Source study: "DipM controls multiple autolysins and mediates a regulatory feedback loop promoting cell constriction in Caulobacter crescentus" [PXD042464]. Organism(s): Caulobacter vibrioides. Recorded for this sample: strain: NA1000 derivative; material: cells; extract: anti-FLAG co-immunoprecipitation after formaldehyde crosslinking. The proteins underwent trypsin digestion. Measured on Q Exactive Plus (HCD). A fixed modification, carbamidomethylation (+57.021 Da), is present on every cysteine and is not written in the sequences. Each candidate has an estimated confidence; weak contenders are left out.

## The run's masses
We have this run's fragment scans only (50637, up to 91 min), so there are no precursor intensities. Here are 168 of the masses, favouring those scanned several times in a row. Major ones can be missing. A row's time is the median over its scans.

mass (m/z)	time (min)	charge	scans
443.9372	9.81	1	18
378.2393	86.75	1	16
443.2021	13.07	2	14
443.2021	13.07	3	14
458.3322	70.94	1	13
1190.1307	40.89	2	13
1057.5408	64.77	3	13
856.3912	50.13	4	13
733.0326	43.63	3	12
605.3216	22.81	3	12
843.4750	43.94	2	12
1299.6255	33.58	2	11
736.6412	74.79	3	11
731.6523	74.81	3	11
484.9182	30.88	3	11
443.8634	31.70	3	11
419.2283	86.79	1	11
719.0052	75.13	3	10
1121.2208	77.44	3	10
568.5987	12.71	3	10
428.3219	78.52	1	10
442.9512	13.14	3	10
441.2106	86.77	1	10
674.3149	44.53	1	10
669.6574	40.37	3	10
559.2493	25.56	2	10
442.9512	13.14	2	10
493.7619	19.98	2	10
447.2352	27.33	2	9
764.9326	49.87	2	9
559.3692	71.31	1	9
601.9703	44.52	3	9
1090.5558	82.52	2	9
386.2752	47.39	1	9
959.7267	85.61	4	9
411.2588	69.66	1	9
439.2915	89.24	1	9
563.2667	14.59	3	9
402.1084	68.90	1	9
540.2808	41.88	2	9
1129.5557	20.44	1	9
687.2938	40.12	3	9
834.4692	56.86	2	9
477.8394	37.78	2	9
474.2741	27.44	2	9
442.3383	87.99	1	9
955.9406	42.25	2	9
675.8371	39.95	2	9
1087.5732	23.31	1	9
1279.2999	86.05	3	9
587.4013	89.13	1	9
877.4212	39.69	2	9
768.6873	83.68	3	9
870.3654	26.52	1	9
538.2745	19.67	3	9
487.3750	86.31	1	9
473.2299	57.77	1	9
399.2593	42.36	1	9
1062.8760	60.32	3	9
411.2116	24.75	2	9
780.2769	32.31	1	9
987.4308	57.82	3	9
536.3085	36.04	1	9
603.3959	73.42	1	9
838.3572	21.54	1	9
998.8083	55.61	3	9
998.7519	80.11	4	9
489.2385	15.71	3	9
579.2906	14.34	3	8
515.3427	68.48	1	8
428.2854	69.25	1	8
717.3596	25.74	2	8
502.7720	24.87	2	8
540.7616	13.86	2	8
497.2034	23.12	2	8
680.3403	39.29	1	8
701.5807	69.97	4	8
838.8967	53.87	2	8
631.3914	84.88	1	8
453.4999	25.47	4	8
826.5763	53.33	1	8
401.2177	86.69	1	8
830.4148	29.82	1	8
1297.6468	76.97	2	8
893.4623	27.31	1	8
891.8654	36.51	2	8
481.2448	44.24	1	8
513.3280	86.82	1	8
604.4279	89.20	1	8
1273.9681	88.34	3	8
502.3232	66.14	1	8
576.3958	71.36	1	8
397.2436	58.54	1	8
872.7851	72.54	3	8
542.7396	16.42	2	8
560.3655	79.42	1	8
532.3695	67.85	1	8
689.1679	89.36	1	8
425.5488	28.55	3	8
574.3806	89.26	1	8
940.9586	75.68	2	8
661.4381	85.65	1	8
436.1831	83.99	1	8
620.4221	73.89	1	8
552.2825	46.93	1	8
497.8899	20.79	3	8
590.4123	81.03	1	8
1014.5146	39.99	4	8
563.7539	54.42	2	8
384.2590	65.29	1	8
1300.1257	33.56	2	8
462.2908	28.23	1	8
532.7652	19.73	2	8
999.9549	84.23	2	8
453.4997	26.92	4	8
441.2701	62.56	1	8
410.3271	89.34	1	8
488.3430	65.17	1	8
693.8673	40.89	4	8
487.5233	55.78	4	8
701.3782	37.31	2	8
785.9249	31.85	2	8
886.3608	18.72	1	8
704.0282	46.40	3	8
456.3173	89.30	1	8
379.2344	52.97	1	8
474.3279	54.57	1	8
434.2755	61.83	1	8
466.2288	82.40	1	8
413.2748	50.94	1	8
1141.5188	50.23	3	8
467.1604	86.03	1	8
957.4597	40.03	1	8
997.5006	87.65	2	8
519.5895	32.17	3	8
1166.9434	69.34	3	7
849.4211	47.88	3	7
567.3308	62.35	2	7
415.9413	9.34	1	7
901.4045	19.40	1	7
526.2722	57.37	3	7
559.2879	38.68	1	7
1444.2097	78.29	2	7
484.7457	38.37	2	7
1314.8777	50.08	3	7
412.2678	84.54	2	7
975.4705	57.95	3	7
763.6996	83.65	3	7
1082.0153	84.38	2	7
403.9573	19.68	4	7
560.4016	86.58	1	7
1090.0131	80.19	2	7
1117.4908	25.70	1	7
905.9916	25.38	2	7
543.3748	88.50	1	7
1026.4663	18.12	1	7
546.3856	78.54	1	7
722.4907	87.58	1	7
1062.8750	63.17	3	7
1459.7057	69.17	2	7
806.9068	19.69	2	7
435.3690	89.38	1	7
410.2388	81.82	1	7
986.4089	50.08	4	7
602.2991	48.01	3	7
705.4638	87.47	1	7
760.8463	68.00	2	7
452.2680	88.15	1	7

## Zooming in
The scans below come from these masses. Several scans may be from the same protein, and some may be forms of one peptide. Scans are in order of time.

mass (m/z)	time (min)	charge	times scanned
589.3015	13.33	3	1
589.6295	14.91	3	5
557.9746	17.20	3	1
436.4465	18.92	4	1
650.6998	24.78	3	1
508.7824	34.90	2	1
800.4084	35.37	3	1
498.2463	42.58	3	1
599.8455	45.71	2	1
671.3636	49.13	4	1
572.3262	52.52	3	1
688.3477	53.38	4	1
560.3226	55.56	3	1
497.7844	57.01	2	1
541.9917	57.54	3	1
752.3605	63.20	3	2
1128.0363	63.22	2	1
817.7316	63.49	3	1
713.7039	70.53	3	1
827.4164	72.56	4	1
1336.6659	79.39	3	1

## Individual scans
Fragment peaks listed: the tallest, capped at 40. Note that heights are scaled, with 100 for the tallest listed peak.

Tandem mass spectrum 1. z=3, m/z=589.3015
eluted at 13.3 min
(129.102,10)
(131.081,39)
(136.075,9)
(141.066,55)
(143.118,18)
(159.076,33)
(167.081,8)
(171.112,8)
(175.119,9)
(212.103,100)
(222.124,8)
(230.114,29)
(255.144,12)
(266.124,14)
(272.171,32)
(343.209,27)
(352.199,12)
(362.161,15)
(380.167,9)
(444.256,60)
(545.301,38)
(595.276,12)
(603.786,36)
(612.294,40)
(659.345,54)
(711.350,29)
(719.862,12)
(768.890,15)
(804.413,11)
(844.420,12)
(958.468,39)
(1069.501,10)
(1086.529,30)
ID: GTAVTLHQNGQNTTAPR - near certain, 99%
From: Beta-lactamase family protein (CCNA_03603, A0A0H3CDJ1)
Assignments: y1 175.119, y2 272.171, y3 343.209, y4 444.256, y5 545.301, y6 659.345, y8 844.420, y9 958.468, y10 1086.529, y11^2 612.294, y14^2 768.890, y15^2 804.413, b2 159.076, b3 230.114, y2-NH3 255.144, y10-NH3 1069.501, y11-NH3^2 603.786, b2-H2O 141.066, b3-H2O 212.103, a2 131.081, internal AV-CO 143.118, internal AV 171.112, internal HQ 266.124, internal TLH 352.199, internal HQN 380.167

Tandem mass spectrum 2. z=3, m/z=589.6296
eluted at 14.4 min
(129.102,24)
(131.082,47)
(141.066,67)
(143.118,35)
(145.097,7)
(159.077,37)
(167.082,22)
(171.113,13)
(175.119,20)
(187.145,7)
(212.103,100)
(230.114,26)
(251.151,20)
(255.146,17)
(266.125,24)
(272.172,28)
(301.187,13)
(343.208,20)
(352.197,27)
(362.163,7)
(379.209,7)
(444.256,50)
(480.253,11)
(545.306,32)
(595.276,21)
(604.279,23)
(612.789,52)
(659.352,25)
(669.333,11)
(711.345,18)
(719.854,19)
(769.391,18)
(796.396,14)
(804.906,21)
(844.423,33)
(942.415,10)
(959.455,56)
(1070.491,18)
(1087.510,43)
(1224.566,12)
Against scan 1, this peptide measures about 0.98 Da heavier. Shared peaks include scan 1's b3, y1, y2, y3, y4, y5, y6 and y8. Moved by the same mass, divided by the ion's charge: scan 1's y9 to 959.455, y10 to 1087.510, y11^2 to 612.789, y14^2 to 769.391, y15^2 to 804.906.
ID: GTAVTLHQN(deam)GQNTTAPR - near certain, 99%
From: Beta-lactamase family protein (CCNA_03603, A0A0H3CDJ1)
Assignments: y1 175.119, y2 272.172, y3 343.208, y4 444.256, y5 545.306, y6 659.352, y8 844.423, y9 959.455, y10 1087.510, y11 1224.566, y11^2 612.789, y12^2 669.333, y13^2 719.854, y14^2 769.391, y15^2 804.906, b2 159.077, b3 230.114, y2-NH3 255.146, y10-NH3 1070.491, y11-NH3^2 604.279, y13-NH3^2 711.345, y15-NH3^2 796.396, b2-H2O 141.066, b3-H2O 212.103, a2 131.082, internal AV-CO 143.118, internal AV 171.113, internal LH 251.151, internal HQ 266.125, internal TLH 352.197, internal LHQ 379.209, internal TLHQ 480.253

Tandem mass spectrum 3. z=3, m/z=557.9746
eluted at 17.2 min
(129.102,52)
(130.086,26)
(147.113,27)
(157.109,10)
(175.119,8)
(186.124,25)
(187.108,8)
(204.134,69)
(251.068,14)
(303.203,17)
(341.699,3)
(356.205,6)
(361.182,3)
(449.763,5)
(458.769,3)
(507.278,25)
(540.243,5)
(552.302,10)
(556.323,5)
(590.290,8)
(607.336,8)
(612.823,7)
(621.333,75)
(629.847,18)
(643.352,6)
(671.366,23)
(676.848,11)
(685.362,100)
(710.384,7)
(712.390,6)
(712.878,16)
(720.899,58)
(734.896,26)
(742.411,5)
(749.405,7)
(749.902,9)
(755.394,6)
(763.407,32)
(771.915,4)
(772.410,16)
ID: RQAISSVRDVEQVGK - near certain, 99%
From: Large ribosomal subunit protein bL17 (rplQ, B8H4G0)
Assignments: y1 147.113, y2 204.134, y3 303.203, b3 356.205, b5 556.323, b6 643.352, b8^2 449.763, b9^2 507.278, b11^2 621.333, b12^2 685.362, b13^2 734.896, b14^2 763.407, y1-H2O 129.102, y1-NH3 130.086, y2-H2O 186.124, y2-NH3 187.108, y14-H2O^2 749.405, y14-NH3^2 749.902, b11-NH3^2 612.823, b12-NH3^2 676.848, parent-NH3^3 552.302

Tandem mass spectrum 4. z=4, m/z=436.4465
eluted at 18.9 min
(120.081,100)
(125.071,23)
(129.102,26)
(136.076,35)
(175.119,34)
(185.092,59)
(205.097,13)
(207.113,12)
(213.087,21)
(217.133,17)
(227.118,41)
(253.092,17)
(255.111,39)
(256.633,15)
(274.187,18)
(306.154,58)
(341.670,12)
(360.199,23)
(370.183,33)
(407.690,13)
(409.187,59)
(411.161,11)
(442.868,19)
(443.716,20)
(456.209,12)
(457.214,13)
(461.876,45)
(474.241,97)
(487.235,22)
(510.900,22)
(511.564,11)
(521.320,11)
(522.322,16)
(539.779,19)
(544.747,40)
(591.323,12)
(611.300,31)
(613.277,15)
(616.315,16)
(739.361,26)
ID: DPFGTHDSFGAHNNAR - near certain, 99%
From: Lysine--tRNA ligase (lysS, B8GXH3)
Assignments: y1 175.119, y3 360.199, y4 474.241, y5 611.300, y5^2 306.154, y6^2 341.670, y7 739.361, y7^2 370.183, y8^2 443.716, y9^2 487.235, y10^2 544.747, y11^2 613.277, y11^3 409.187, y12^3 442.868, y13^3 461.876, y14^3 510.900, y15^4 407.690, b2 213.087, y4-NH3 457.214, a2 185.092, internal FG 205.097, internal HD 253.092, internal GTHD 411.161, Imm-F 120.081

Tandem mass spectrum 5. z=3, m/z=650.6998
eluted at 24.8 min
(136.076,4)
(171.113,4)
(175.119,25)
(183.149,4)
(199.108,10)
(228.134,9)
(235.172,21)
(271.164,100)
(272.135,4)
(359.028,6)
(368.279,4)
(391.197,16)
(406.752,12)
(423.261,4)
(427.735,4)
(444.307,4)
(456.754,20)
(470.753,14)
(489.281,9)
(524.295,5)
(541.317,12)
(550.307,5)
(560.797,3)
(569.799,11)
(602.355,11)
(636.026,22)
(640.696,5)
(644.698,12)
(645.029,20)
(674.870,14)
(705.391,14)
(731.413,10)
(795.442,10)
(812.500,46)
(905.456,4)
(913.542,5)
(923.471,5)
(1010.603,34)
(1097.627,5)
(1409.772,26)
ID: IRRDPTNSPTPLIQVSR - near certain, 99%
From: TonB-dependent outer membrane receptor ChvT (chvT, A0A0H3CCA6)
Assignments: y1 175.119, y4 489.281, y5 602.355, y7 812.500, y7^2 406.752, y8 913.542, y9 1010.603, y10 1097.627, y13 1409.772, y13^2 705.391, b4 541.317, b4^2 271.164, b8^2 470.753, b10^2 569.799, b12^2 674.870, b13^2 731.413, b14^2 795.442, b4-NH3 524.295, b8-NH3 923.471, b10-H2O^2 560.797, parent-H2O^3 644.698, parent-NH3^3 645.029, internal PT-CO 171.113, internal PT 199.108, internal QV 228.134, internal RD 272.135

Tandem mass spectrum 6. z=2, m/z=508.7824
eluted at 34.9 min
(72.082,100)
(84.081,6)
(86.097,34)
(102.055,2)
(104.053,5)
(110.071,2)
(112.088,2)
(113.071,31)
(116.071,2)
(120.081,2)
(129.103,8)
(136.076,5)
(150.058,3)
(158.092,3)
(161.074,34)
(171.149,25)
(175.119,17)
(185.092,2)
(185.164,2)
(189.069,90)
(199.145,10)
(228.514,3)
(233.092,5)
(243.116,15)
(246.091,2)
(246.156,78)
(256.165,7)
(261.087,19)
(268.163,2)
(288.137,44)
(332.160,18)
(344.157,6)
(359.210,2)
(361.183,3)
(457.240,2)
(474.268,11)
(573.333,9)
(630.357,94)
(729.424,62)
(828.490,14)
ID: GMVVGVIDAR - near certain, 99%
From: Beta-lactamase family protein (CCNA_03603, A0A0H3CDJ1)
Assignments: y1 175.119, y2 246.156, y3 361.183, y4 474.268, y5 573.333, y6 630.357, y7 729.424, y8 828.490, b2 189.069, b3 288.137, y1-NH3 158.092, y3-NH3 344.157, y4-NH3 457.240, a2 161.074, internal VV-CO 171.149, internal VV 199.145, internal VVG 256.165, Imm-V 72.082, Imm-L/I 86.097, Imm-M 104.053, Imm-R-NH3 112.088

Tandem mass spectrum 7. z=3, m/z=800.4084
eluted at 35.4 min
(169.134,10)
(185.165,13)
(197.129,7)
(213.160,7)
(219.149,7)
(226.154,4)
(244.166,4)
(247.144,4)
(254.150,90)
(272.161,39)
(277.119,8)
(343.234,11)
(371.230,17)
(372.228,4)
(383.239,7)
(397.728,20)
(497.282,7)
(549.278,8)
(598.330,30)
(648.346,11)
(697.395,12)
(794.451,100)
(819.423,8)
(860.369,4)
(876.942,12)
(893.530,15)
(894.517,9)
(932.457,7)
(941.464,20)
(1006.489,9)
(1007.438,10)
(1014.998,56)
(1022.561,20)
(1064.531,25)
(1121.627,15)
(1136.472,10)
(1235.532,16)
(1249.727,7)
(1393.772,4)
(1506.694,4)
ID: GTIVFEDEDGSKVEVPVTGGHVK - near certain, 99%
From: Lysine--tRNA ligase (lysS, B8GXH3)
Assignments: y3 383.239, y5 497.282, y6 598.330, y7 697.395, y8 794.451, y8^2 397.728, y9 893.530, y10 1022.561, y11 1121.627, y12 1249.727, y14 1393.772, y16^2 819.423, y17^2 876.942, y18^2 941.464, y19^2 1014.998, y20^2 1064.531, b3 272.161, b4 371.230, b14 1506.694, y18-H2O^2 932.457, y19-NH3^2 1006.489, b3-H2O 254.150, a3 244.166, a4 343.234, internal VP-CO 169.134, internal IV-CO 185.165, internal VP 197.129, internal IV 213.160, internal VF-CO 219.149, internal VF 247.144, internal FE 277.119, internal PVTGGH 549.278

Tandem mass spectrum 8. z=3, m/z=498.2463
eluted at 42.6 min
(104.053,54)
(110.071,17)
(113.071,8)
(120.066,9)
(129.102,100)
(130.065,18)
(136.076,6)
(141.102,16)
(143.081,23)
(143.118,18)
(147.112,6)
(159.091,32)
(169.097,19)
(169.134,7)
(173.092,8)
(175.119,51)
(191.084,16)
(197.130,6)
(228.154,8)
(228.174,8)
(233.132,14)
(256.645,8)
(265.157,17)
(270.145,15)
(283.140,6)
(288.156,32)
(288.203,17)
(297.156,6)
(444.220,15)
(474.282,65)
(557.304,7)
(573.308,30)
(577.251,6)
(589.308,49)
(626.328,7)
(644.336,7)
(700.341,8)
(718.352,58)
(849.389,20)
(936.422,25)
ID: SKGNGLSMEDWLR - near certain, 98%
From: Lysine--tRNA ligase (lysS, B8GXH3)
Assignments: y1 175.119, y2 288.203, y3 474.282, y4 589.308, y5 718.352, y6 849.389, y7 936.422, b5 444.220, b6 557.304, b7 644.336, y5-H2O 700.341, b7-H2O 626.328, Imm-M 104.053, Imm-W 159.091

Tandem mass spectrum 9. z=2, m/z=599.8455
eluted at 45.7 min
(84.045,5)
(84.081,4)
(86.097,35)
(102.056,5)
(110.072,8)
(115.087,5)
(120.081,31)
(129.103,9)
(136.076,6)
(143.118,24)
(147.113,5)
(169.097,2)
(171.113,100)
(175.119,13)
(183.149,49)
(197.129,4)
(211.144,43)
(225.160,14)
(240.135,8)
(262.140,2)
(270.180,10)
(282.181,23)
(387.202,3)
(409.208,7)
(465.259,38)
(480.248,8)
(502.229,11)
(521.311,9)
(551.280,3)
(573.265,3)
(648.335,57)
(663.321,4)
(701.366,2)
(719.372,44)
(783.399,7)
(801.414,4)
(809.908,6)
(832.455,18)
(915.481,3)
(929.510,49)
ID: VAVPLAPAAFDK - near certain, 99%
From: Beta-lactamase family protein (CCNA_03603, A0A0H3CDJ1)
Assignments: y1 147.113, y2 262.140, y3 409.208, y4 480.248, y5 551.280, y6 648.335, y7 719.372, y8 832.455, y9 929.510, y9^2 465.259, b2 171.113, b3 270.180, y1-H2O 129.103, y7-H2O 701.366, a2 143.118, internal AP 169.097, internal PL-CO 183.149, internal VP 197.129, internal PL 211.144, internal APA 240.135, internal PLA 282.181, internal PAAF 387.202, internal PAAFD 502.229, internal PLAPAA 521.311, Imm-K-NH3 84.081, Imm-L/I 86.097, Imm-F 120.081

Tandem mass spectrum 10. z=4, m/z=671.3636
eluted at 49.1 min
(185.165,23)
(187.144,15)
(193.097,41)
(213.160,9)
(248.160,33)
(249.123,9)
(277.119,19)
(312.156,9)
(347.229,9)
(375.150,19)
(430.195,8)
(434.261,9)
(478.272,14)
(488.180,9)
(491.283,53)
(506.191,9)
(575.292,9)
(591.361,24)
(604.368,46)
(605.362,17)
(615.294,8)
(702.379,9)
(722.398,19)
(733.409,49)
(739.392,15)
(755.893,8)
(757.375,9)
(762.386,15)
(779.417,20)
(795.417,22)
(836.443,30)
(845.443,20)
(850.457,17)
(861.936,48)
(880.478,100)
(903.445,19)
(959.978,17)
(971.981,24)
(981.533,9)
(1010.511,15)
ID: VIAHGLMGAGGKPVDGQTLFEIGSVTK - near certain, 99%
From: Beta-lactamase family protein (CCNA_03603, A0A0H3CDJ1)
Assignments: y2 248.160, y3 347.229, y4 434.261, y5 491.283, y6 604.368, y7 733.409, y8 880.478, b2 213.160, b5 478.272, b6 591.361, b7 722.398, b8 779.417, b9 850.457, b15^2 702.379, b18^2 845.443, b18-H2O^2 836.443, a2 185.165, internal FE-CO 249.123, internal FE 277.119, internal PVD 312.156

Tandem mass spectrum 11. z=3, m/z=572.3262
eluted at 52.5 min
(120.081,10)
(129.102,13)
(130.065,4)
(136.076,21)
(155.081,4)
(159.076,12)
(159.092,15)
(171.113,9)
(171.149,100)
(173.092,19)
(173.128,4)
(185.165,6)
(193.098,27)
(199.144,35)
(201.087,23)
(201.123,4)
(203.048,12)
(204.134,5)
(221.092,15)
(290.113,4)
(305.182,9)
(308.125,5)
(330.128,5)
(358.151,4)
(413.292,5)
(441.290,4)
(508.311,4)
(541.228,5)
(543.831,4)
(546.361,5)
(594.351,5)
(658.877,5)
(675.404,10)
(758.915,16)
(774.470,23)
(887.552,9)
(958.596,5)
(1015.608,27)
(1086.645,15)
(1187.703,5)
ID: VVAEETAGAIVEKLTGK - near certain, 99%
From: ATP synthase subunit b (atpF, A0A0H3C3F7)
Assignments: y2 204.134, y3 305.182, y5 546.361, y6 675.404, y7 774.470, y8 887.552, y9 958.596, y10 1015.608, y10^2 508.311, y11 1086.645, y11^2 543.831, y12 1187.703, y12^2 594.351, y13^2 658.877, y15^2 758.915, b2 199.144, y1-H2O 129.102, y4-NH3^2 201.123, a2 171.149, internal TA-H2O 155.081, internal TG 159.076, internal VA 171.113, internal TA 173.092, internal AE 201.087, internal AEE 330.128

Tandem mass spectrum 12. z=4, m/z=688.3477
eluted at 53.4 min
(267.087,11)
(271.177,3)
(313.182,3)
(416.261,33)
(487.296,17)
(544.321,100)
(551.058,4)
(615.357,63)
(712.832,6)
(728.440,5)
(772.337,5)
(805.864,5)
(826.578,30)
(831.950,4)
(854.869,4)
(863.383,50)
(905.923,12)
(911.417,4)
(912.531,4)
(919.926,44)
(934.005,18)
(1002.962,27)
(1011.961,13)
ID: FSSGHNAALEATTHWDLPSLAGAGALR - very likely, 90%
From: Beta-lactamase family protein (CCNA_03603, A0A0H3CDJ1)
Assignments: y4 416.261, y5 487.296, y6 544.321, y7 615.357, y8 728.440, y10 912.531, b8 772.337, b14^2 712.832, b15^2 805.864, b16^2 863.383, b17^2 919.926, b19^2 1011.961, y2-NH3 271.177, b16-NH3^2 854.869, b17-NH3^2 911.417, b19-H2O^2 1002.962

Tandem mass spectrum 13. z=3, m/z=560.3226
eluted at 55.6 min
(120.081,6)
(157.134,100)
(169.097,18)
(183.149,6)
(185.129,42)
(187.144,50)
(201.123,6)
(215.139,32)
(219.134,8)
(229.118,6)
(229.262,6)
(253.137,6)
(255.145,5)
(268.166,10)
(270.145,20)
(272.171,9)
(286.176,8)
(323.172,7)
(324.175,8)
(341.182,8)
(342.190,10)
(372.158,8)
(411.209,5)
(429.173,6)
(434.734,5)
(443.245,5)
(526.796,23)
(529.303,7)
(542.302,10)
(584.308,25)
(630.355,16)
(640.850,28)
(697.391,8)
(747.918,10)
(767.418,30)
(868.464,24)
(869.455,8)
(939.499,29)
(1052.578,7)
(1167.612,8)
ID: AITLIDLATHTSGLPR - near certain, 99%
From: Beta-lactamase family protein (CCNA_03603, A0A0H3CDJ1)
Assignments: y2 272.171, y5 529.303, y6 630.355, y7 767.418, y8 868.464, y8^2 434.734, y9 939.499, y10 1052.578, y10^2 526.796, y11 1167.612, y11^2 584.308, y12^2 640.850, y13^2 697.391, y14^2 747.918, b2 185.129, b3 286.176, y2-NH3 255.145, b3-H2O 268.166, a2 157.134, internal IT-CO 187.144, internal ID-CO 201.123, internal IT 215.139, internal ID 229.118

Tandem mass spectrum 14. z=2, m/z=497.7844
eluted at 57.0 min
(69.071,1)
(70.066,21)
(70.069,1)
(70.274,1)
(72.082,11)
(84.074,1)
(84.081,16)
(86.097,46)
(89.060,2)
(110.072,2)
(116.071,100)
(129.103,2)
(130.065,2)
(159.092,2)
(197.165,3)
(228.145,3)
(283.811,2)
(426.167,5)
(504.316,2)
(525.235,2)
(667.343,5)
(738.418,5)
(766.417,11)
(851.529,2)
ID: KLYFDVIP - toss-up, 45%
From: Lysine--tRNA ligase (lysS, B8GXH3), if the peptide is right
Assignments: y1 116.071, b5 667.343, b6 766.417, a6 738.418, internal YFD 426.167, internal YFDV 525.235, Imm-P 70.066, Imm-V 72.082, Imm-K-NH3 84.081, Imm-L/I 86.097

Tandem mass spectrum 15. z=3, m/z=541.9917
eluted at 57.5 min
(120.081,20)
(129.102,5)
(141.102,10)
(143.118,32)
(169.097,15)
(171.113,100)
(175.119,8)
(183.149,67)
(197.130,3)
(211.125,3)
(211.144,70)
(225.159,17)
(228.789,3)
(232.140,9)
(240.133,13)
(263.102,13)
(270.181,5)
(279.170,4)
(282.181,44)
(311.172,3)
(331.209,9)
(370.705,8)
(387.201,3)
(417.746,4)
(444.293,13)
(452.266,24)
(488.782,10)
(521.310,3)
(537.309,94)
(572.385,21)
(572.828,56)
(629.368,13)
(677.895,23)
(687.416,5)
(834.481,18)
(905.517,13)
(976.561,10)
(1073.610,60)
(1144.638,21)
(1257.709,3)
Against scan 9, this peptide measures about 425.28 Da heavier. Shared peaks include scan 9's b2 and b3. Moved by the same mass: scan 9's y1 to 572.385 (y5 here), y2 to 687.416 (y6 here), y3 to 834.481 (y7 here), y4 to 905.517 (y8 here), y5 to 976.561 (y9 here).
ID: VAVPLAPAAFDKLVGR - near certain, 99%
From: Beta-lactamase family protein (CCNA_03603, A0A0H3CDJ1)
Assignments: y1 175.119, y2 232.140, y3 331.209, y4 444.293, y5 572.385, y6 687.416, y7 834.481, y7^2 417.746, y8 905.517, y9 976.561, y9^2 488.782, y10 1073.610, y10^2 537.309, y11 1144.638, y11^2 572.828, y12^2 629.368, y13^2 677.895, y13^3 452.266, b2 171.113, b3 270.181, a2 143.118, internal AP-CO 141.102, internal AP 169.097, internal PL-CO 183.149, internal VP 197.130, internal PL 211.144, internal APA 240.133, internal FD 263.102, internal PLA 282.181, internal APAA 311.172, internal PAAF 387.201, internal PLAPAA 521.310, Imm-F 120.081

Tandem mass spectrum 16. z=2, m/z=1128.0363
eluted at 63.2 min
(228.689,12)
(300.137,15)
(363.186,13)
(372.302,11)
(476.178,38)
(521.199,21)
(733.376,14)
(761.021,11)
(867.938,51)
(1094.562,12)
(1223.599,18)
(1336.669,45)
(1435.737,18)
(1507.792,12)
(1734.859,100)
ID: YGDNAPMAVIEFVDRDVSEK - very likely, 90%
From: Large ribosomal subunit protein bL17 (rplQ, B8H4G0)
Assignments: y3 363.186, y6 733.376, y9 1094.562, y10 1223.599, y11 1336.669, y12 1435.737, y15 1734.859, y15^2 867.938, b5 521.199, internal APM 300.137

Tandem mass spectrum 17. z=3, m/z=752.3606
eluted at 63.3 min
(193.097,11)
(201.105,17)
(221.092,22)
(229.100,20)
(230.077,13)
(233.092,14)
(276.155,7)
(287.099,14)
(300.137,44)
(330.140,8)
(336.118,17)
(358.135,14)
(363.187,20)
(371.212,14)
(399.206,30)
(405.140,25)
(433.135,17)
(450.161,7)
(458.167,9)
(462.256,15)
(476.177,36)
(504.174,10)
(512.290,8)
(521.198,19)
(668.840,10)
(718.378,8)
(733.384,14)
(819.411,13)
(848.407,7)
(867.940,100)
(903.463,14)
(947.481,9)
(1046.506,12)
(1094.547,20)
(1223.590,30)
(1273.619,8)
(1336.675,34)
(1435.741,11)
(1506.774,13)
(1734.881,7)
Same neutral mass as scan 16, at another charge and at about the same time. Shared peaks include scan 16's y3, y6, y9, y10, y11, y12, y15 and y15^2.
ID: YGDNAPMAVIEFVDRDVSEK - near certain, 99%
From: Large ribosomal subunit protein bL17 (rplQ, B8H4G0)
Assignments: y2 276.155, y3 363.187, y4 462.256, y6 733.384, y7 848.407, y8 947.481, y9 1094.547, y10 1223.590, y11 1336.675, y11^2 668.840, y12 1435.741, y12^2 718.378, y13 1506.774, y14^2 819.411, y15 1734.881, y15^2 867.940, y16^2 903.463, y19^2 1046.506, b2 221.092, b3 336.118, b4 450.161, b5 521.198, b4-NH3 433.135, b5-NH3 504.174, a2 193.097, internal PM-CO 201.105, internal PM 229.100, internal DN 230.077, internal GDN 287.099, internal APM 300.137, internal GDNA 358.135, internal PMAV 399.206, internal PMAVI 512.290

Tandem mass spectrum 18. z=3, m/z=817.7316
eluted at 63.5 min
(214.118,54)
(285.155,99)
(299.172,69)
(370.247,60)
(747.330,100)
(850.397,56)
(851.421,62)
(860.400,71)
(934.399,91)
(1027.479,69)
ID: ALGGVPPEGFNYELFLDENNQK - toss-up, 60%
From: Lysine--tRNA ligase (lysS, B8GXH3), if the peptide is right
Assignments: y6 747.330, y7 860.400, y17^2 1027.479, b4 299.172, internal GGV 214.118

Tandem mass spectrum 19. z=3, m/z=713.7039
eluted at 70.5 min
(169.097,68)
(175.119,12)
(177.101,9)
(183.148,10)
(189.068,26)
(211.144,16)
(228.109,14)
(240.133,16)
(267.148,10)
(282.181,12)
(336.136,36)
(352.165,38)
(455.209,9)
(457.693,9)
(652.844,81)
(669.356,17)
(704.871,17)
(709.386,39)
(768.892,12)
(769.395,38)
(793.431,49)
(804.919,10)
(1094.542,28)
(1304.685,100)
ID: MGFFAPALPLFDDKAETIR - very likely, 90%
From: DUF484 domain-containing protein (CCNA_00350, A0A0H3C6L2)
Assignments: y1 175.119, y9 1094.542, y11 1304.685, y11^2 652.844, y12^2 709.386, y14^2 793.431, b2 189.068, b3 336.136, internal AP 169.097, internal LP-CO 183.148, internal LP 211.144, internal APA 240.133, internal PAL 282.181, internal GFF 352.165

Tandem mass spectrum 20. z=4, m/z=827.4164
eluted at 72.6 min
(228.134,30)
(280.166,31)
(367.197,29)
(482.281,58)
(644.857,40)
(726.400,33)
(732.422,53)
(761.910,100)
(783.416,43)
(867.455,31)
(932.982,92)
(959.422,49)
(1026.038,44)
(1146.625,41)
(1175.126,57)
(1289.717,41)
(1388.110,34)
ID: VQQSSDWGAPSLSVDQVAYAASDVLHLHGLR - very likely, 90%
From: Ribonuclease D (CCNA_03717, A0A0H3CFR3)
Assignments: y4 482.281, y6 732.422, y10 1146.625, y12^2 644.857, y13^2 726.400, y14^2 761.910, y17^2 932.982, y19^2 1026.038, y22^3 783.416, b2 228.134, b9 959.422

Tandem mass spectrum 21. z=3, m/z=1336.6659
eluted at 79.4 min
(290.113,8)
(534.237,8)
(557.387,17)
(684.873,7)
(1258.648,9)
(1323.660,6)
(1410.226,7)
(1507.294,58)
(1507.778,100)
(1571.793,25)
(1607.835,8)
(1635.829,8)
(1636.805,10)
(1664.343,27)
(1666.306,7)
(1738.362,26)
ID: no confident match

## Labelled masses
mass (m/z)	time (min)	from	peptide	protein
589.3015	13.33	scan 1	GTAVTLHQNGQNTTAPR	Beta-lactamase family protein (A0A0H3CDJ1)
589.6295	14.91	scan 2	GTAVTLHQN(deam)GQNTTAPR	Beta-lactamase family protein (A0A0H3CDJ1)
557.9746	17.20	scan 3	RQAISSVRDVEQVGK	rplQ
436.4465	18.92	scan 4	DPFGTHDSFGAHNNAR	lysS
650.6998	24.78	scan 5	IRRDPTNSPTPLIQVSR	chvT
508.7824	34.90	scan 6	GMVVGVIDAR	Beta-lactamase family protein (A0A0H3CDJ1)
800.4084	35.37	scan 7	GTIVFEDEDGSKVEVPVTGGHVK	lysS
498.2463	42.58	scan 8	SKGNGLSMEDWLR	lysS
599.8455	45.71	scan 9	VAVPLAPAAFDK	Beta-lactamase family protein (A0A0H3CDJ1)
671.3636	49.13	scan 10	VIAHGLMGAGGKPVDGQTLFEIGSVTK	Beta-lactamase family protein (A0A0H3CDJ1)
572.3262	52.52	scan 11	VVAEETAGAIVEKLTGK	atpF
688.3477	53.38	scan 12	FSSGHNAALEATTHWDLPSLAGAGALR	Beta-lactamase family protein (A0A0H3CDJ1)
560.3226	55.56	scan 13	AITLIDLATHTSGLPR	Beta-lactamase family protein (A0A0H3CDJ1)
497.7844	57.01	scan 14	KLYFDVIP (only a guess)	lysS, if the peptide is right
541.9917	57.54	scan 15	VAVPLAPAAFDKLVGR	Beta-lactamase family protein (A0A0H3CDJ1)
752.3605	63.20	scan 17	YGDNAPMAVIEFVDRDVSEK	rplQ
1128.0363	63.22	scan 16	YGDNAPMAVIEFVDRDVSEK	rplQ
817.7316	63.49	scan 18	ALGGVPPEGFNYELFLDENNQK (uncertain)	lysS, if the peptide is right
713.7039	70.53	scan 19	MGFFAPALPLFDDKAETIR	DUF484 domain-containing protein (A0A0H3C6L2)
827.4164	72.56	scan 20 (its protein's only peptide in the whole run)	VQQSSDWGAPSLSVDQVAYAASDVLHLHGLR	Ribonuclease D (A0A0H3CFR3) (rests on one peptide)
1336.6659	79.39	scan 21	unknown	-

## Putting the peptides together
- Scans 1, 2, 6, 9, 10, 12, 13 and 15: 7 peptides of Beta-lactamase family protein (CCNA_03603, A0A0H3CDJ1). These scans cover residues 61-70, 74-100, 139-154, 244-270, 382-397 and 454-470 of its 575 residues.
- Scans 3, 16 and 17: 2 peptides of Large ribosomal subunit protein bL17 (rplQ, B8H4G0). These scans cover residues 64-78 and 104-123 of its 137 residues.
- Scans 4, 7 and 8: 3 peptides of Lysine--tRNA ligase (lysS, B8GXH3). These scans cover residues 142-157, 239-261 and 324-336 of its 552 residues. Scans 14 and 18 may belong here too.